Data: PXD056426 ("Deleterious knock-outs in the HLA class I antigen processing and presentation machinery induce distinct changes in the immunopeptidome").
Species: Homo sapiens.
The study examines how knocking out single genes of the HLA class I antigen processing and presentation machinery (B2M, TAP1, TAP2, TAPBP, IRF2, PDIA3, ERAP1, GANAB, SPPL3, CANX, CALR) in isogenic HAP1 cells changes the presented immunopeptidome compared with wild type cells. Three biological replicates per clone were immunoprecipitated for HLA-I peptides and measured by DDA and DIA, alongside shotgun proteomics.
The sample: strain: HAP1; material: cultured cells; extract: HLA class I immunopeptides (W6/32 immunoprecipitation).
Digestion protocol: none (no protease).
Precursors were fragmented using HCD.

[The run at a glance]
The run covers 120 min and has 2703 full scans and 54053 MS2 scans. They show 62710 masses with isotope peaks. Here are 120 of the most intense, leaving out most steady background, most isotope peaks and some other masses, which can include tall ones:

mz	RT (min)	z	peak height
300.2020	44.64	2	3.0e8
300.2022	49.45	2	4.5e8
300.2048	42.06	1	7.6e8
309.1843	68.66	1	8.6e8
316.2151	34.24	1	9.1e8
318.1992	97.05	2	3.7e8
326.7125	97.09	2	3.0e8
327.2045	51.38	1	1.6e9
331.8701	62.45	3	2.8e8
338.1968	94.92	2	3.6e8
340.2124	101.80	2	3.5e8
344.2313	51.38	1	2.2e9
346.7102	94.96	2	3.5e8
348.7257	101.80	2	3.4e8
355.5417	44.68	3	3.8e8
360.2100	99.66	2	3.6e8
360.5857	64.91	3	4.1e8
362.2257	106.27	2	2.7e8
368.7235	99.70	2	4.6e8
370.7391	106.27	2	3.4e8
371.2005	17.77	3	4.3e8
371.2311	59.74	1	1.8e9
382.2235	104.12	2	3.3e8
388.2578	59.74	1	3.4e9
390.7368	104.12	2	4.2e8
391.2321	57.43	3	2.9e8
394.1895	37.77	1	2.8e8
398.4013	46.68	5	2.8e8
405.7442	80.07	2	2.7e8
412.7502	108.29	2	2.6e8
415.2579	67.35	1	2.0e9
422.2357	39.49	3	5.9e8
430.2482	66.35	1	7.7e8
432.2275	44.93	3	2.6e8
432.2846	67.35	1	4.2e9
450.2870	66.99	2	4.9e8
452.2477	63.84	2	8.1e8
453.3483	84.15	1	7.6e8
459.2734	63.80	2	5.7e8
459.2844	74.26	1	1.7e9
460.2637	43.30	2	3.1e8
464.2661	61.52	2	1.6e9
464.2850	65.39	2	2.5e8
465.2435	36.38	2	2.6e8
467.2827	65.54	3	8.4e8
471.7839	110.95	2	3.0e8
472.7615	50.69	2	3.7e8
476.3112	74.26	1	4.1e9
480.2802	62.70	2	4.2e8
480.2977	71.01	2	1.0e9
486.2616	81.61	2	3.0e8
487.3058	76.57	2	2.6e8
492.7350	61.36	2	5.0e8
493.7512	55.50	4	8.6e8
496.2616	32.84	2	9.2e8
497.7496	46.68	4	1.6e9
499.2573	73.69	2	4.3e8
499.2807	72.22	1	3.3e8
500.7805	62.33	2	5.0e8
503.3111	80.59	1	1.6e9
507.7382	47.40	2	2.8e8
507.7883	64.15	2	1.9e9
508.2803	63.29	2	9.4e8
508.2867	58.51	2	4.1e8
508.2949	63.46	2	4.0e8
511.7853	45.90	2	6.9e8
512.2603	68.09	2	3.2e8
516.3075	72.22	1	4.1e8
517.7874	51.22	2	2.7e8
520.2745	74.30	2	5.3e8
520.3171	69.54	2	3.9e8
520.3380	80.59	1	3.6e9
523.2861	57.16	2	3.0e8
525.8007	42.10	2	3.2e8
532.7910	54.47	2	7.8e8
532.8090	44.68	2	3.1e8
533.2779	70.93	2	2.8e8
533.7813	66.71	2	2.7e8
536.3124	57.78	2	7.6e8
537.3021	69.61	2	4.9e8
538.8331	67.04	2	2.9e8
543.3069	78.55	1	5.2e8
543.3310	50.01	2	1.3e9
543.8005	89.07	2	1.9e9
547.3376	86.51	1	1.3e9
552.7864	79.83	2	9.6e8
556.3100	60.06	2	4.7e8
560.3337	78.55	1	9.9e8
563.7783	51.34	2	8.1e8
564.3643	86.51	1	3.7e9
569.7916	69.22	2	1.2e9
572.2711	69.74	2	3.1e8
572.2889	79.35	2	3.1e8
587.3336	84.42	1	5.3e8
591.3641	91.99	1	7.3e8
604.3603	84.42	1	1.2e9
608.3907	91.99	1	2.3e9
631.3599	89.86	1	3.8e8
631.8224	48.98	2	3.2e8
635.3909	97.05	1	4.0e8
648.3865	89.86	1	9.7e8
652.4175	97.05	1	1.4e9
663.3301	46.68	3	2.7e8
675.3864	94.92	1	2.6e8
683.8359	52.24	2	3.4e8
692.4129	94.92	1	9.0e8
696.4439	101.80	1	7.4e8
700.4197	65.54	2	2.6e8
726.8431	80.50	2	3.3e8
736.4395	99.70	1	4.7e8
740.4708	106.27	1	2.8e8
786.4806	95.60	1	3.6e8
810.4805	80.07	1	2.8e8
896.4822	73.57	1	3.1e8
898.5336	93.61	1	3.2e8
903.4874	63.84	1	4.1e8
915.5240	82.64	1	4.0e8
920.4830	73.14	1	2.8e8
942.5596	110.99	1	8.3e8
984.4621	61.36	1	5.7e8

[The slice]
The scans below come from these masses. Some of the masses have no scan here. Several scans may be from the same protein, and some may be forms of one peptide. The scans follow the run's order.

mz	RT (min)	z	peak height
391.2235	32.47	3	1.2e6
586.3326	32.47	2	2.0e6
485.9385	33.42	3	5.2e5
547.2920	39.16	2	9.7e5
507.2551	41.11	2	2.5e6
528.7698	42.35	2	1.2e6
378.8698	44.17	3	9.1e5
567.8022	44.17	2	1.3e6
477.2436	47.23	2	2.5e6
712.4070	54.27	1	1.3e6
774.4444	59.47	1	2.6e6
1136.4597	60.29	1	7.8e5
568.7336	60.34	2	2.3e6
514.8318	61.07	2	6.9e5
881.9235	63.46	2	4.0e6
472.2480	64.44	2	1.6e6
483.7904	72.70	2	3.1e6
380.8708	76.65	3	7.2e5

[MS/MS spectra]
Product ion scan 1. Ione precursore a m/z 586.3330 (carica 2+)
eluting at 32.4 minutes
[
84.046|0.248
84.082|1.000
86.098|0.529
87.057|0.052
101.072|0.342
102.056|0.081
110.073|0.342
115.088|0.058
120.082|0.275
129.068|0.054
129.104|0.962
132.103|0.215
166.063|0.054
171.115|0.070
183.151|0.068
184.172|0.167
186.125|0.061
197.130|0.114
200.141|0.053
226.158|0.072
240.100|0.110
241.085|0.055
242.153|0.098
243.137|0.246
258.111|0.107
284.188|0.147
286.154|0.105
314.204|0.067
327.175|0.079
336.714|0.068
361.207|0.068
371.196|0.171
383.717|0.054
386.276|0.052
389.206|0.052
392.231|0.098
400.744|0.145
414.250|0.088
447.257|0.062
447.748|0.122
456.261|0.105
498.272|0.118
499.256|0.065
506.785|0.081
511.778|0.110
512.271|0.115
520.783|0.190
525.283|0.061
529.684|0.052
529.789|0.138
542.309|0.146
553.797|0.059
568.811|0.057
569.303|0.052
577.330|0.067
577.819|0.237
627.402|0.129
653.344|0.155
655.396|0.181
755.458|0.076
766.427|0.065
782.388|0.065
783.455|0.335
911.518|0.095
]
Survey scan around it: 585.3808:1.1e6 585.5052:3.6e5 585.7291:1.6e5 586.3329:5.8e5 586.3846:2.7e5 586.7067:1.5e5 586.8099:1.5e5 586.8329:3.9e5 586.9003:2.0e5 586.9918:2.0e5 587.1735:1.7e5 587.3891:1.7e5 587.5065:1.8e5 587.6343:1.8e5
Best hit: REKQLQQEL
How sure: 0.99
Protein: Histone deacetylase 9 (HDAC9, Q9UKV0)
Fragment matches:
- y(1), 132.103
- y(3), 389.206
- b(2), 286.154
- b(3), 414.250
- b(4), 542.309
- b(5), 655.396
- b(6), 783.455
- b(6)^2+, 392.231
- b(7), 911.518
- b(7)^2+, 456.261
- b(8)^2+, 520.783
- y(2)-H2O, 243.137
- y(3)-H2O, 371.196
- y(4)-H2O, 499.256
- b(4)-NH3, 525.283
- b(6)-NH3, 766.427
- b(6)-NH3^2+, 383.717
- b(7)-H2O^2+, 447.257
- b(7)-NH3^2+, 447.748
- b(8)-H2O^2+, 511.778
- b(8)-NH3^2+, 512.271
- a(5), 627.402
- a(6), 755.458
- p-H2O^2+, 577.330
- p-NH3^2+, 577.819
- int(QLQQ), 498.272
- imm(E-H2O), 84.046
- imm(K-NH3), 84.082
- imm(L/I), 86.098
- imm(Q), 101.072
- imm(E), 102.056

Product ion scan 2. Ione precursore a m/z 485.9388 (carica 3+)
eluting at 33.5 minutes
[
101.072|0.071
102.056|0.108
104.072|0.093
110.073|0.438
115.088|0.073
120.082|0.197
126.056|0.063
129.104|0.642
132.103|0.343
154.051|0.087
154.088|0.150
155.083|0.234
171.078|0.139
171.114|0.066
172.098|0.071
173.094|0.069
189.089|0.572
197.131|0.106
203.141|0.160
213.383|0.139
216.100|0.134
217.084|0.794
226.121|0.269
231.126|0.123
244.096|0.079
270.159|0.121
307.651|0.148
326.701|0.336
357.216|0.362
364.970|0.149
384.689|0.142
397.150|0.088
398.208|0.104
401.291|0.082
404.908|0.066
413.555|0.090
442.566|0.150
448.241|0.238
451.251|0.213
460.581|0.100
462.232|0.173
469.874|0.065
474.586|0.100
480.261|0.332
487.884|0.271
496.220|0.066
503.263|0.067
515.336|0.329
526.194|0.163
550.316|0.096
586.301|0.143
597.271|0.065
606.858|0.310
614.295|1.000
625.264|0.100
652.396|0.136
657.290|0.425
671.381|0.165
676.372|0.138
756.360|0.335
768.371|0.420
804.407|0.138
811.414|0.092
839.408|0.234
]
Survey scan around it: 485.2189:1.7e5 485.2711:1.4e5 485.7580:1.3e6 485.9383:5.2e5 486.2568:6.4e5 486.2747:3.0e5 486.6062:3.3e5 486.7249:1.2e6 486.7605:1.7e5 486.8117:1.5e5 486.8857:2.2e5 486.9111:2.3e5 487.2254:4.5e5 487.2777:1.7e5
Best hit: NEFREKHNIRL
How sure: 0.99
Protein: Prefoldin subunit 2 (PFDN2, Q9UHV9)
Fragment matches:
- y(1), 132.103
- y(3), 401.291
- y(4), 515.336
- y(5), 652.396
- y(5)^2+, 326.701
- y(9)^2+, 606.858
- y(9)^3+, 404.908
- y(10)^2+, 671.381
- b(2), 244.096
- b(6), 804.407
- b(7)-H2O^2+, 462.232
- a(2), 216.100
- p-NH3^3+, 480.261
- imm(E), 102.056
- imm(H), 110.073
- imm(F), 120.082

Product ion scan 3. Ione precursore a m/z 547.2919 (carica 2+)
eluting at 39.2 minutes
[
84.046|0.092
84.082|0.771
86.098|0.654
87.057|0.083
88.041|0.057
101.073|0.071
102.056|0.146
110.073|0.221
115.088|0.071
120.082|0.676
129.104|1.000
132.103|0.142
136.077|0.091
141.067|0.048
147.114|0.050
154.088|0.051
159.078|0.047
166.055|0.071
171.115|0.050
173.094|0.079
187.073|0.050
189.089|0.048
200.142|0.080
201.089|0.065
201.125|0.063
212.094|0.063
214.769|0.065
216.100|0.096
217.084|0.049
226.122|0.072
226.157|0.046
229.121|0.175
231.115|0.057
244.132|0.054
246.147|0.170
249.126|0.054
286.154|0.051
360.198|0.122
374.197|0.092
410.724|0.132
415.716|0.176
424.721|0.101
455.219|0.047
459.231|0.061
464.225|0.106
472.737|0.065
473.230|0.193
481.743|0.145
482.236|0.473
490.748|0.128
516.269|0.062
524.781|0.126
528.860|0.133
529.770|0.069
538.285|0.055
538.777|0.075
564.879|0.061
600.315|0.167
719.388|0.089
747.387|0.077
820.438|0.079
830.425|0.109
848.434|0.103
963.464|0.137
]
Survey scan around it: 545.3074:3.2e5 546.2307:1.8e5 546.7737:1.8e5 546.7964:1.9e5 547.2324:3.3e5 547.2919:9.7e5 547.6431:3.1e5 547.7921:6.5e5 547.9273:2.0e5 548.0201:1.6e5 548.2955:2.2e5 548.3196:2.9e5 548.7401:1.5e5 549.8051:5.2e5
Best hit: REKGEFTNL
How sure: 0.99
Protein: Tripartite motif-containing protein 3 (TRIM3, O75382)
Fragment matches:
- y(1), 132.103
- y(2), 246.147
- b(2), 286.154
- b(5), 600.315
- b(6), 747.387
- b(6)^2+, 374.197
- b(7), 848.434
- b(7)^2+, 424.721
- b(8)^2+, 481.743
- y(2)-NH3, 229.121
- b(7)-H2O, 830.425
- b(7)-H2O^2+, 415.716
- b(8)-H2O^2+, 472.737
- b(8)-NH3^2+, 473.230
- a(6), 719.388
- a(7), 820.438
- p-H2O^2+, 538.285
- p-NH3^2+, 538.777
- imm(E-H2O), 84.046
- imm(K-NH3), 84.082
- imm(L/I), 86.098
- imm(N), 87.057
- imm(E), 102.056
- imm(F), 120.082

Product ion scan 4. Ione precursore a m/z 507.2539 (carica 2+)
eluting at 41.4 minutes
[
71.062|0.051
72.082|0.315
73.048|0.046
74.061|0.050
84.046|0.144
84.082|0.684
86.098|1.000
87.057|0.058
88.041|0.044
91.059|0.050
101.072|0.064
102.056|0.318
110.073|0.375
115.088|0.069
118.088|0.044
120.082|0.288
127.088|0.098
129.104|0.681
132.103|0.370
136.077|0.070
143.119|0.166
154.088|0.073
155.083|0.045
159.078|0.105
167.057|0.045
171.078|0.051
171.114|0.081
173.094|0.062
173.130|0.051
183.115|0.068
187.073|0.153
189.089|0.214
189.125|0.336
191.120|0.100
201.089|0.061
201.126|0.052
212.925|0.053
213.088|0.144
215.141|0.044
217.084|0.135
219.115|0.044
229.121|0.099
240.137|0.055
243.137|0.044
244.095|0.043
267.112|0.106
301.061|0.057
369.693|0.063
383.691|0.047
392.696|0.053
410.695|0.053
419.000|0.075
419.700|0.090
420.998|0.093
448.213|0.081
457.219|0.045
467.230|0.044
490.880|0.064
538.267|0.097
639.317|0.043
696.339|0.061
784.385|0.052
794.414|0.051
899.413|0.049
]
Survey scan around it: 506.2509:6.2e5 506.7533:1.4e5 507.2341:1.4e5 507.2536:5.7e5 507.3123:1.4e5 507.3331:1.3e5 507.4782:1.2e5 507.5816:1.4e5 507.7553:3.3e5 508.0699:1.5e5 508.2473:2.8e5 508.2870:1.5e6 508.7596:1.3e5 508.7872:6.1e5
Best hit: HETVATGEGL
How sure: 0.99
Protein: Tripartite motif-containing protein 3 (TRIM3, O75382)
Fragment matches:
- y(1), 132.103
- y(2), 189.125
- b(2), 267.112
- b(4), 467.230
- b(5), 538.267
- b(6), 639.317
- b(7), 696.339
- y(2)-H2O, 171.114
- int(GEG), 244.095
- imm(V), 72.082
- imm(T), 74.061
- imm(E-H2O), 84.046
- imm(L/I), 86.098
- imm(E), 102.056
- imm(H), 110.073

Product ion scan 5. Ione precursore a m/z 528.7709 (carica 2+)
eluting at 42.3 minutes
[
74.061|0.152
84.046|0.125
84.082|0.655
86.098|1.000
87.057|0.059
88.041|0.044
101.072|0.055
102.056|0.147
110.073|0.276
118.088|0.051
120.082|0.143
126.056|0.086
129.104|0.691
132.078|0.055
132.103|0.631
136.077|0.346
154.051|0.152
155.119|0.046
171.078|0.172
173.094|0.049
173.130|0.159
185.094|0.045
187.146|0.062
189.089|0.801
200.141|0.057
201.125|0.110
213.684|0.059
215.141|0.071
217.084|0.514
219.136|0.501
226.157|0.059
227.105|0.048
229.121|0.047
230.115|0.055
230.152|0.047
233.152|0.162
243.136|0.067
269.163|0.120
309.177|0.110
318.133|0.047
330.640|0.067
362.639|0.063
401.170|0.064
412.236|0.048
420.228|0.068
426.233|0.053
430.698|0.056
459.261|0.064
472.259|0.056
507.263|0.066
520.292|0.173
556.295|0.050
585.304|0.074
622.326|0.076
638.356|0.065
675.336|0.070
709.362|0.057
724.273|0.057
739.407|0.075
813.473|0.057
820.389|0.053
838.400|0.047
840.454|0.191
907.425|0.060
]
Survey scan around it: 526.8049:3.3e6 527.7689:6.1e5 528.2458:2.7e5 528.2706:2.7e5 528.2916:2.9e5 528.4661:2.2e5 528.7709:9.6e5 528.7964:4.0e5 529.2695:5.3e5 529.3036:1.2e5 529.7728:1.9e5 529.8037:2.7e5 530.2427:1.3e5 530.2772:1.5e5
Best hit: SETTKGAYSL
How sure: 0.99
Protein: Tyrosine-protein kinase Yes (YES1, P07947) (or a close relative)
Fragment matches:
- y(1), 132.103
- y(2), 219.136
- y(6), 638.356
- y(7), 739.407
- y(8), 840.454
- b(2), 217.084
- b(3), 318.133
- b(7), 675.336
- b(8), 838.400
- y(2)-H2O, 201.125
- b(4)-H2O, 401.170
- b(8)-H2O, 820.389
- b(9)-H2O, 907.425
- a(2), 189.089
- int(TK), 230.152
- int(KGAY), 420.228
- imm(T), 74.061
- imm(E-H2O), 84.046
- imm(K-NH3), 84.082
- imm(L/I), 86.098
- imm(E), 102.056
- imm(Y), 136.077

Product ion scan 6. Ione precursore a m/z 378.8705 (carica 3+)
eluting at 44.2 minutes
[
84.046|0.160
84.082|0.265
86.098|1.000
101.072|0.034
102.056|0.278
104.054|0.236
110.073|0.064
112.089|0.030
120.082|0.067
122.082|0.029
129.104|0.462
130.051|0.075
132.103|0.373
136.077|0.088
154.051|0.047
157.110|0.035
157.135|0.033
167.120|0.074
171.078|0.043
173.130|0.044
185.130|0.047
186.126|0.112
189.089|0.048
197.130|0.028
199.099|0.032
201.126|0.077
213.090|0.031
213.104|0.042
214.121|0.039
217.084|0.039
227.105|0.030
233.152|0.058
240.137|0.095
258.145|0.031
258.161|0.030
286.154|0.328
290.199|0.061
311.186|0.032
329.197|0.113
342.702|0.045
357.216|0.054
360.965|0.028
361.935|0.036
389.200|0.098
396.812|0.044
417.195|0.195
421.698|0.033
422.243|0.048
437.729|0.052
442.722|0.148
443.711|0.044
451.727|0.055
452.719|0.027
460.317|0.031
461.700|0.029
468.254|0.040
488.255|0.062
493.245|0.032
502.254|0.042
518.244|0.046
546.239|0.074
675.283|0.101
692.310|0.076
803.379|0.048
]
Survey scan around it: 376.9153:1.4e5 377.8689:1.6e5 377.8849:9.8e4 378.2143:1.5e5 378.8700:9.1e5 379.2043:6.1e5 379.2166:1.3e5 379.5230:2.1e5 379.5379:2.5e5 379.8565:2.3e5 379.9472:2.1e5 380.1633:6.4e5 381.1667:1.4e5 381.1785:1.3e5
Best hit: REMEEKVTL
How sure: 0.99
Protein: Serine/threonine-protein kinase Nek9 (NEK9, Q8TD19)
Fragment matches:
- y(1), 132.103
- y(2), 233.152
- y(4), 460.317
- y(6)^3+, 240.137
- b(2), 286.154
- b(3), 417.195
- b(4), 546.239
- b(5), 675.283
- b(6), 803.379
- b(7)^2+, 451.727
- b(8)^2+, 502.254
- b(7)-H2O^2+, 442.722
- b(8)-H2O^2+, 493.245
- a(2), 258.161
- a(3), 389.200
- a(4), 518.244
- int(VT-CO), 173.130
- int(VT), 201.126
- int(EK), 258.145
- int(EKV), 357.216
- imm(E-H2O), 84.046
- imm(K-NH3), 84.082
- imm(L/I), 86.098
- imm(E), 102.056
- imm(M), 104.054
- imm(R-NH3), 112.089

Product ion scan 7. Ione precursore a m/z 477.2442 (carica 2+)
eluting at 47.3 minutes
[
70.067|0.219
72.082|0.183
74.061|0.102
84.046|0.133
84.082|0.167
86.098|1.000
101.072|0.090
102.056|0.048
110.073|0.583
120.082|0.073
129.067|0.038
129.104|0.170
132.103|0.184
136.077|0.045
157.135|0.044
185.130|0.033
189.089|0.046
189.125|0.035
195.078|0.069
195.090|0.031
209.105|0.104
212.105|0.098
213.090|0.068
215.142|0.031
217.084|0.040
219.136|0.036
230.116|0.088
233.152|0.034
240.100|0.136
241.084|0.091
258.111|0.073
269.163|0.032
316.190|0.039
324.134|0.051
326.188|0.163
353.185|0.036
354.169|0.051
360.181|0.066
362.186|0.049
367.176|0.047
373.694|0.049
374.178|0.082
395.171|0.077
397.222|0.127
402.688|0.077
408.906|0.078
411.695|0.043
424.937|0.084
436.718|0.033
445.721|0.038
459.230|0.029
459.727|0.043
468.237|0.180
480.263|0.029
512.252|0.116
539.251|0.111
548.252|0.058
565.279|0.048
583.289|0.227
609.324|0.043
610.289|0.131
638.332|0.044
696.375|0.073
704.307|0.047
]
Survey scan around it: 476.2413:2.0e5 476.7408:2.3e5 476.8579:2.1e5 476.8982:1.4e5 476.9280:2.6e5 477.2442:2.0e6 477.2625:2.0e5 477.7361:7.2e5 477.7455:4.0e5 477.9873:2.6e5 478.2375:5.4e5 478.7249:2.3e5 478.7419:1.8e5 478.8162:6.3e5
Best hit: QEIADAHGL
How sure: 0.99
Protein: Amyloid-beta A4 precursor protein-binding family A member 3 (APBA3, O96018)
Fragment matches:
- y(1), 132.103
- y(2), 189.125
- y(3), 326.188
- y(4), 397.222
- y(5), 512.252
- y(6), 583.289
- y(7), 696.375
- b(2), 258.111
- b(8)^2+, 411.695
- y(6)-H2O, 565.279
- b(2)-H2O, 240.100
- b(2)-NH3, 241.084
- b(3)-H2O, 353.185
- b(3)-NH3, 354.169
- b(5)-H2O, 539.251
- b(6)-H2O, 610.289
- b(7)-H2O^2+, 374.178
- b(8)-H2O^2+, 402.688
- a(1), 101.072
- a(2), 230.116
- p-H2O^2+, 468.237
- int(IA-CO), 157.135
- int(IA), 185.130
- int(HG), 195.090
- int(AH), 209.105
- int(DAH), 324.134
- int(ADAH), 395.171
- imm(E-H2O), 84.046
- imm(L/I), 86.098
- imm(E), 102.056
- imm(H), 110.073

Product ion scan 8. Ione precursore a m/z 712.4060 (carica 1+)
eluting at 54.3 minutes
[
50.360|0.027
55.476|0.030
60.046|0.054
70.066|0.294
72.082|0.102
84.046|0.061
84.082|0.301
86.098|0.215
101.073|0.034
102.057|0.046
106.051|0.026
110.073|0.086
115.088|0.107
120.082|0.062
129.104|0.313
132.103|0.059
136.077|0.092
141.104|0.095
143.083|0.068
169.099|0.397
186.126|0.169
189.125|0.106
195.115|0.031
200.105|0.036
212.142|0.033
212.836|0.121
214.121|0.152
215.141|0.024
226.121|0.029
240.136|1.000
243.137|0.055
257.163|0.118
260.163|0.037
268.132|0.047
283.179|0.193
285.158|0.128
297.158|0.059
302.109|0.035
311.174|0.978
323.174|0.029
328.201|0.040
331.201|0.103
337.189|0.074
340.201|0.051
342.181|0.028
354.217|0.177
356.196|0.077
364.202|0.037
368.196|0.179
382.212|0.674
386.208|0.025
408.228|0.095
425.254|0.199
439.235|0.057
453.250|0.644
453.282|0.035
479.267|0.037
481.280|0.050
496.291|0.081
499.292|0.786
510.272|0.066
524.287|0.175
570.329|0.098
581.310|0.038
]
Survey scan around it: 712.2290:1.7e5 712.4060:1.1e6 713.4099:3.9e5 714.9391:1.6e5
Best hit: PAAAAAAGL
How sure: 0.55
Close rivals: PAAAAAAVA, probability 0.40
More than one sequence is compatible with the scan.
Protein: Homeobox protein OTX1 (OTX1, P32242), if the peptide is right
Fragment matches for the first candidate:
- y(1), 132.103
- y(2), 189.125
- y(3), 260.163
- y(4), 331.201
- b(2), 169.099
- b(3), 240.136
- b(4), 311.174
- b(5), 382.212
- b(6), 453.250
- b(7), 524.287
- b(8), 581.310
- b(5)-H2O, 364.202
- a(2), 141.104
- a(3), 212.142
- a(4), 283.179
- a(5), 354.217
- a(6), 425.254
- a(7), 496.291
- int(AA-CO), 115.088
- int(AA), 143.083
- int(AAG), 200.105
- int(AAA), 214.121
- int(AAAA), 285.158
- imm(P), 70.066
- imm(L/I), 86.098

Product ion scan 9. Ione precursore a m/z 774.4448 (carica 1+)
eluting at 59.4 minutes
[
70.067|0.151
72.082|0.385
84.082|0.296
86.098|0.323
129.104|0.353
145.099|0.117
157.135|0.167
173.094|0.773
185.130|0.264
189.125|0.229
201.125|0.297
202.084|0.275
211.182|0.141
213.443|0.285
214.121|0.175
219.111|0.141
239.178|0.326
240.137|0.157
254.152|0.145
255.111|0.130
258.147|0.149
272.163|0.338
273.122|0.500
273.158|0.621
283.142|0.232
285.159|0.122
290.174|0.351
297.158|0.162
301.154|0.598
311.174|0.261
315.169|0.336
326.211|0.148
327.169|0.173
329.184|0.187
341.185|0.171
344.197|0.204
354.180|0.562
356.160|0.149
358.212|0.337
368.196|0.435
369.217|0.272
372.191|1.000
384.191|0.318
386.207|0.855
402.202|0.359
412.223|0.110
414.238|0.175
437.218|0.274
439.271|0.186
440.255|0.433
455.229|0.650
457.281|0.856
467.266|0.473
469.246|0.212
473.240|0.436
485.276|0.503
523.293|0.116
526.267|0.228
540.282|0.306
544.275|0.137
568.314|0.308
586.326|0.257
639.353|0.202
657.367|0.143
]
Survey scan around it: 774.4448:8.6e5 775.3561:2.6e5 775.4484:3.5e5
Best hit: ALSGGVTAV
How sure: 0.98
Protein: Man(5)GlcNAc(2)-PP-dolichol translocation protein RFT1 (RFT1, Q96AA3)
Fragment matches:
- y(2), 189.125
- y(3), 290.174
- b(2), 185.130
- b(3), 272.163
- b(4), 329.184
- b(5), 386.207
- b(6), 485.276
- b(7), 586.326
- b(8), 657.367
- b(4)-H2O, 311.174
- b(5)-H2O, 368.196
- b(6)-H2O, 467.266
- b(7)-H2O, 568.314
- b(8)-H2O, 639.353
- a(2), 157.135
- a(5), 358.212
- a(6), 457.281
- int(SGG), 202.084
- int(GGV), 214.121
- int(LSG-H2O), 240.137
- int(LSG), 258.147
- int(SGGV), 301.154
- int(LSGG), 315.169
- imm(V), 72.082
- imm(L/I), 86.098

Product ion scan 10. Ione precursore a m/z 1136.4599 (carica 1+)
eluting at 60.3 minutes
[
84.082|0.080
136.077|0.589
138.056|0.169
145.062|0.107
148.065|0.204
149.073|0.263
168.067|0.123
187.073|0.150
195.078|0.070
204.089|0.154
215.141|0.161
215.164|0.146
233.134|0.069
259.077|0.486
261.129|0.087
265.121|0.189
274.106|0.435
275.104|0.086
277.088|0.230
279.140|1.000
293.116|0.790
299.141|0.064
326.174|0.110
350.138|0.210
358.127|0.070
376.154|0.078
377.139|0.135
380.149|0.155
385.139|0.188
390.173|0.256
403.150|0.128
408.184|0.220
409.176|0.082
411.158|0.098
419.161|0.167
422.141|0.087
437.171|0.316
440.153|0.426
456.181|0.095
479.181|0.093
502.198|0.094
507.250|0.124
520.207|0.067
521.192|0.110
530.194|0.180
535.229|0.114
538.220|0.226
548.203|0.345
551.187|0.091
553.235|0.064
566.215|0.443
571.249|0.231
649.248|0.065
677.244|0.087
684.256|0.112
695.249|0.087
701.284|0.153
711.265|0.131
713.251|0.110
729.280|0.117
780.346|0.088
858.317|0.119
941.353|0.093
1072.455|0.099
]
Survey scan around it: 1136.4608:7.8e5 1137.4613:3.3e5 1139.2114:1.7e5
Best hit: YESGEYEM[+15.9949]L
How sure: 0.99
Protein: Dynactin subunit 2 (DCTN2, Q13561)
Fragment matches:
- y(2), 279.140
- y(3), 408.184
- y(4), 571.249
- b(2), 293.116
- b(3), 380.149
- b(4), 437.171
- b(5), 566.215
- b(6), 729.280
- b(7), 858.317
- y(2)-CH4SO, 215.141
- y(2)-H2O, 261.129
- y(3)-H2O, 390.173
- y(4)-CH4SO, 507.250
- y(4)-H2O, 553.235
- y(7)-CH4SO, 780.346
- b(4)-H2O, 419.161
- b(5)-H2O, 548.203
- b(6)-H2O, 711.265
- b(8)-CH4SO, 941.353
- a(2), 265.121
- a(4), 409.176
- a(5), 538.220
- a(6), 701.284
- p-CH4SO, 1072.455
- int(SG), 145.062
- int(GE), 187.073
- int(EM[+15.9949]-H2O), 259.077
- int(ESG), 274.106
- int(EM[+15.9949]), 277.088
- int(GEY), 350.138
- int(ESGE), 403.150
- int(YEM[+15.9949]-H2O), 422.141
- int(YEM[+15.9949]), 440.153
- int(GEYE), 479.181
- imm(Y), 136.077
- int(ESG) 13C, 275.104

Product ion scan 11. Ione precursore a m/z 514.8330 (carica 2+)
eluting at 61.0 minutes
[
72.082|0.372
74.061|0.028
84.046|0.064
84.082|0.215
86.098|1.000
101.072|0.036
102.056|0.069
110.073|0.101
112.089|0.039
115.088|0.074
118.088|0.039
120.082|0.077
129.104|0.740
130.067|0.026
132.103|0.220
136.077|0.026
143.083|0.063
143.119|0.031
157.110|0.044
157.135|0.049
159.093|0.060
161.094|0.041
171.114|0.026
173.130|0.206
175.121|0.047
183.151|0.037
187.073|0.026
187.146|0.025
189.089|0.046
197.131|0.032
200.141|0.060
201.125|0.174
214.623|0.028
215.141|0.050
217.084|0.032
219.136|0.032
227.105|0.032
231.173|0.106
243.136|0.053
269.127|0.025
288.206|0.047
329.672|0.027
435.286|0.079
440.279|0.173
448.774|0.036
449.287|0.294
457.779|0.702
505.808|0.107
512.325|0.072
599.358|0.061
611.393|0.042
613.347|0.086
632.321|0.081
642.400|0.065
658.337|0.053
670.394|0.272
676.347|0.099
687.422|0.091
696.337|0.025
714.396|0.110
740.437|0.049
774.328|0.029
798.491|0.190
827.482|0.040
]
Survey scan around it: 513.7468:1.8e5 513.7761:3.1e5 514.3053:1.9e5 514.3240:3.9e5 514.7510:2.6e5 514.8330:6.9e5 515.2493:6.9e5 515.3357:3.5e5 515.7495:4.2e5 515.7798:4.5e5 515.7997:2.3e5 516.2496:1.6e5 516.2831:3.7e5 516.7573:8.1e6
Best hit: RELISAKVL
How sure: 0.99
Protein: Armadillo repeat-containing X-linked protein 5 (ARMCX5, Q6P1M9)
Fragment matches:
- y(1), 132.103
- y(2), 231.173
- b(4), 512.325
- b(5), 599.358
- b(6), 670.394
- b(7), 798.491
- b(8)^2+, 449.287
- b(2)-NH3, 269.127
- b(8)-H2O^2+, 440.279
- a(6), 642.400
- imm(V), 72.082
- imm(E-H2O), 84.046
- imm(K-NH3), 84.082
- imm(L/I), 86.098
- imm(E), 102.056
- imm(R-NH3), 112.089

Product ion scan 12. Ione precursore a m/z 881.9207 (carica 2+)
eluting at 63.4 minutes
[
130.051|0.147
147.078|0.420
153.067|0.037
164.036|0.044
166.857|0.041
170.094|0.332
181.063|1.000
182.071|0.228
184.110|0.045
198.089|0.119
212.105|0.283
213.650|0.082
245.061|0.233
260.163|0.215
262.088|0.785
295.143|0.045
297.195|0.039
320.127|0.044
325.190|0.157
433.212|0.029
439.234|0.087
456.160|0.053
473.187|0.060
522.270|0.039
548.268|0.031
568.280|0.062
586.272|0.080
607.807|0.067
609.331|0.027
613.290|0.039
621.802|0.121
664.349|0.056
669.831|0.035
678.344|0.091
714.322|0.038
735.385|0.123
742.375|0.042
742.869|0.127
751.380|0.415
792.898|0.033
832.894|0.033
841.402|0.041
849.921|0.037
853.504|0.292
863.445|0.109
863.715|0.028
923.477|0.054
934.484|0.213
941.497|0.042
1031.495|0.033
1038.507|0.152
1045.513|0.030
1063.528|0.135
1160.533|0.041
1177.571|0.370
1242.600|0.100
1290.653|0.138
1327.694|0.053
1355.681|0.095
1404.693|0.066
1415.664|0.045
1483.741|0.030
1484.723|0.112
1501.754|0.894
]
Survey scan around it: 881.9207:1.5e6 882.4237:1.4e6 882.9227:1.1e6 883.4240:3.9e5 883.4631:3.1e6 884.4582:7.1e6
Best hit: no confident match

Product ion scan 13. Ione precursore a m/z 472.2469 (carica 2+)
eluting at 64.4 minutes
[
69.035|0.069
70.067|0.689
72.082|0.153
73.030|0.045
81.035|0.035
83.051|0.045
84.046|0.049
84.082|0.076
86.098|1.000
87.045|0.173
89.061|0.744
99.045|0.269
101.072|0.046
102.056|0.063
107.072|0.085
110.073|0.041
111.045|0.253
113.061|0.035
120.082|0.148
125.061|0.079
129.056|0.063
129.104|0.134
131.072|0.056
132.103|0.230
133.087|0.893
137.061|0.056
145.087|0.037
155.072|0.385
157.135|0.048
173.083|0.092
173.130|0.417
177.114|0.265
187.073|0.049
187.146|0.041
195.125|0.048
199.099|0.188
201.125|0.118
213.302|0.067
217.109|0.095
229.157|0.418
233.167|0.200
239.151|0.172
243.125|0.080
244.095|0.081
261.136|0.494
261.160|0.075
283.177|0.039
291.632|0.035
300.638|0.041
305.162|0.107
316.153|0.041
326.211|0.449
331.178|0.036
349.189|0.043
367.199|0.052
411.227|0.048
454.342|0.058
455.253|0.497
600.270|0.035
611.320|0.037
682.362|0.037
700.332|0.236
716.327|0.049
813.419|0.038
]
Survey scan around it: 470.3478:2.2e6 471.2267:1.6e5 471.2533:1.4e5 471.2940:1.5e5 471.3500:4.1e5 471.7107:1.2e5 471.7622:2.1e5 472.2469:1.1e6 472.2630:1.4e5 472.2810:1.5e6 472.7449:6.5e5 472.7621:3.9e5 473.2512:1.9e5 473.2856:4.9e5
Best hit: SLDQSSPPL
How sure: 0.99
Protein: Histone deacetylase 9 (HDAC9, Q9UKV0)
Fragment matches:
- y(1), 132.103
- y(2), 229.157
- y(3), 326.211
- b(2), 201.125
- b(3), 316.153
- b(6)-H2O, 600.270
- a(2), 173.130
- imm(P), 70.067
- imm(Q-NH3), 84.046
- imm(L/I), 86.098
- imm(Q), 101.072

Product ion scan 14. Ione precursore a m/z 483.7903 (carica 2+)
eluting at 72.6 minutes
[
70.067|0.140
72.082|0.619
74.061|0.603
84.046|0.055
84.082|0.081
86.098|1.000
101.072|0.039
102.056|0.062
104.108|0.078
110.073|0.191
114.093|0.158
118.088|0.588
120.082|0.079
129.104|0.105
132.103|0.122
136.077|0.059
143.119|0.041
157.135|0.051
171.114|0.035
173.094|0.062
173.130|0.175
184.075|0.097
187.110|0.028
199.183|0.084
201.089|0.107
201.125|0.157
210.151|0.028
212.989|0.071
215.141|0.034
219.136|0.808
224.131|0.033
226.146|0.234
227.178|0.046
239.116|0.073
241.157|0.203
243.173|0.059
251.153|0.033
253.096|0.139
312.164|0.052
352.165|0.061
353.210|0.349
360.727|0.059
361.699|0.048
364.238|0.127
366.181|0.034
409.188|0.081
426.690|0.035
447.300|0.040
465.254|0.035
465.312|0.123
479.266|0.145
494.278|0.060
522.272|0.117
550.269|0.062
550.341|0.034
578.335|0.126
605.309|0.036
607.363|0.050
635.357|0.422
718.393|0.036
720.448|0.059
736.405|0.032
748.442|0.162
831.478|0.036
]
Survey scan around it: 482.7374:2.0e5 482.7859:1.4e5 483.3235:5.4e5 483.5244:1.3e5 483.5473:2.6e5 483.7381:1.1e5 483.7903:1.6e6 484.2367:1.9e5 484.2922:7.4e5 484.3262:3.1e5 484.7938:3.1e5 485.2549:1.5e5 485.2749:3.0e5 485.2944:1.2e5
Best hit: IIHDVGITV
How sure: 0.99
Protein: Armadillo repeat-containing X-linked protein 5 (ARMCX5, Q6P1M9)
Fragment matches:
- y(1), 118.088
- y(2), 219.136
- b(2), 227.178
- b(3), 364.238
- b(4), 479.266
- b(5), 578.335
- b(6), 635.357
- b(7), 748.442
- y(2)-H2O, 201.125
- y(7)-H2O^2+, 361.699
- b(8)-H2O, 831.478
- a(2), 199.183
- a(5), 550.341
- a(6), 607.363
- a(7), 720.448
- int(GI-CO), 143.119
- int(GI), 171.114
- int(IT), 215.141
- int(IH), 251.153
- int(HD), 253.096
- int(HDV), 352.165
- int(IHD), 366.181
- int(HDVG), 409.188
- int(IHDV), 465.254
- imm(V), 72.082
- imm(T), 74.061
- imm(L/I), 86.098
- imm(H), 110.073

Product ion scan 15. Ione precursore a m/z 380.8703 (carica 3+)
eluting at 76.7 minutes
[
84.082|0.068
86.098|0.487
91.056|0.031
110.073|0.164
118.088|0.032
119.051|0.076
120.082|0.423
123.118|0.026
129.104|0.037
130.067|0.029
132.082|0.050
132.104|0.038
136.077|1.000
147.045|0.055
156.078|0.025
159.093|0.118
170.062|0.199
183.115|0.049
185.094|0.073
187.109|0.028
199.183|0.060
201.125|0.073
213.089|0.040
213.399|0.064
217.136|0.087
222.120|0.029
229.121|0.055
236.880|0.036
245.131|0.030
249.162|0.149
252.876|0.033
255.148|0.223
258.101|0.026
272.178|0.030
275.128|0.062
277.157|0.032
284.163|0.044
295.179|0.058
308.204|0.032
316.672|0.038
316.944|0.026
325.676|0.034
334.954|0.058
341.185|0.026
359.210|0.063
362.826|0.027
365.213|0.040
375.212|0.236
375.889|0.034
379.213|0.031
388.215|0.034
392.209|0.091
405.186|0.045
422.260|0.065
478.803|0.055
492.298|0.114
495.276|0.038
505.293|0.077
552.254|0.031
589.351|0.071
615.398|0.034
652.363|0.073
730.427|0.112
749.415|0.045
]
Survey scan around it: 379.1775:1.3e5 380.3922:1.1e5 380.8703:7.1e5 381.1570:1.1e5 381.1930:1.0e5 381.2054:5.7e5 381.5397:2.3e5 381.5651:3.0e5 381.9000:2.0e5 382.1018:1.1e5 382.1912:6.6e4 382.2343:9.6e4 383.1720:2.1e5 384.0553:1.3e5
Best hit: YLDPFLHHV
How sure: 0.99
Protein: Scm-like with four MBT domains protein 1 (SFMBT1, Q9UHJ3)
Fragment matches:
- y(1), 118.088
- y(2), 255.148
- y(3), 392.209
- y(4), 505.293
- y(5), 652.363
- y(6)^2+, 375.212
- b(2), 277.157
- a(2), 249.162
- int(DP-CO), 185.094
- int(LD-CO), 201.125
- int(DP), 213.089
- int(PF-CO), 217.136
- int(LD), 229.121
- int(PF), 245.131
- int(HH), 275.128
- int(LHH), 388.215
- int(PFLH), 495.276
- imm(L/I), 86.098
- imm(H), 110.073
- imm(F), 120.082
- imm(Y), 136.077

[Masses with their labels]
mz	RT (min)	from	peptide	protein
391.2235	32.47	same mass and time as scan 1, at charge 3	REKQLQQEL	HDAC9
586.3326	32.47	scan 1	REKQLQQEL	HDAC9
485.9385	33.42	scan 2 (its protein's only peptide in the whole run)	NEFREKHNIRL	PFDN2 (rests on one peptide)
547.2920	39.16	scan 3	REKGEFTNL	TRIM3
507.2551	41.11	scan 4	HETVATGEGL	TRIM3
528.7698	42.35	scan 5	SETTKGAYSL	YES1 (or a close relative)
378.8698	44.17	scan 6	REMEEKVTL	NEK9
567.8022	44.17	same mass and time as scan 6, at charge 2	REMEEKVTL	NEK9
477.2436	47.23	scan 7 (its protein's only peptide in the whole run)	QEIADAHGL	APBA3 (rests on one peptide)
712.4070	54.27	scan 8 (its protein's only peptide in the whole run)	PAAAAAAGL (uncertain)	OTX1, if the peptide is right (rests on one peptide)
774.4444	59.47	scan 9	ALSGGVTAV	RFT1
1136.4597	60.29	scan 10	YESGEYEM[+15.9949]L	DCTN2
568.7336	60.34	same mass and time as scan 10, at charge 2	YESGEYEM[+15.9949]L	DCTN2
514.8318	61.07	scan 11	RELISAKVL	ARMCX5
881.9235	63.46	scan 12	unknown	-
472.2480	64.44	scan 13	SLDQSSPPL	HDAC9
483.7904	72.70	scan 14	IIHDVGITV	ARMCX5
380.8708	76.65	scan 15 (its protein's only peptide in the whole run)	YLDPFLHHV	SFMBT1 (rests on one peptide)

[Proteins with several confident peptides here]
- Scans 1 and 13: 2 peptides of Histone deacetylase 9 (HDAC9, Q9UKV0). These scans cover residues 42-50 and 184-192 of its 1011 residues.
- Scans 3 and 4: 2 peptides of Tripartite motif-containing protein 3 (TRIM3, O75382). These scans cover residues 323-332 and 481-489 of its 744 residues.
- Scans 11 and 14: 2 peptides of Armadillo repeat-containing X-linked protein 5 (ARMCX5, Q6P1M9). These scans cover residues 347-355 and 467-475 of its 558 residues.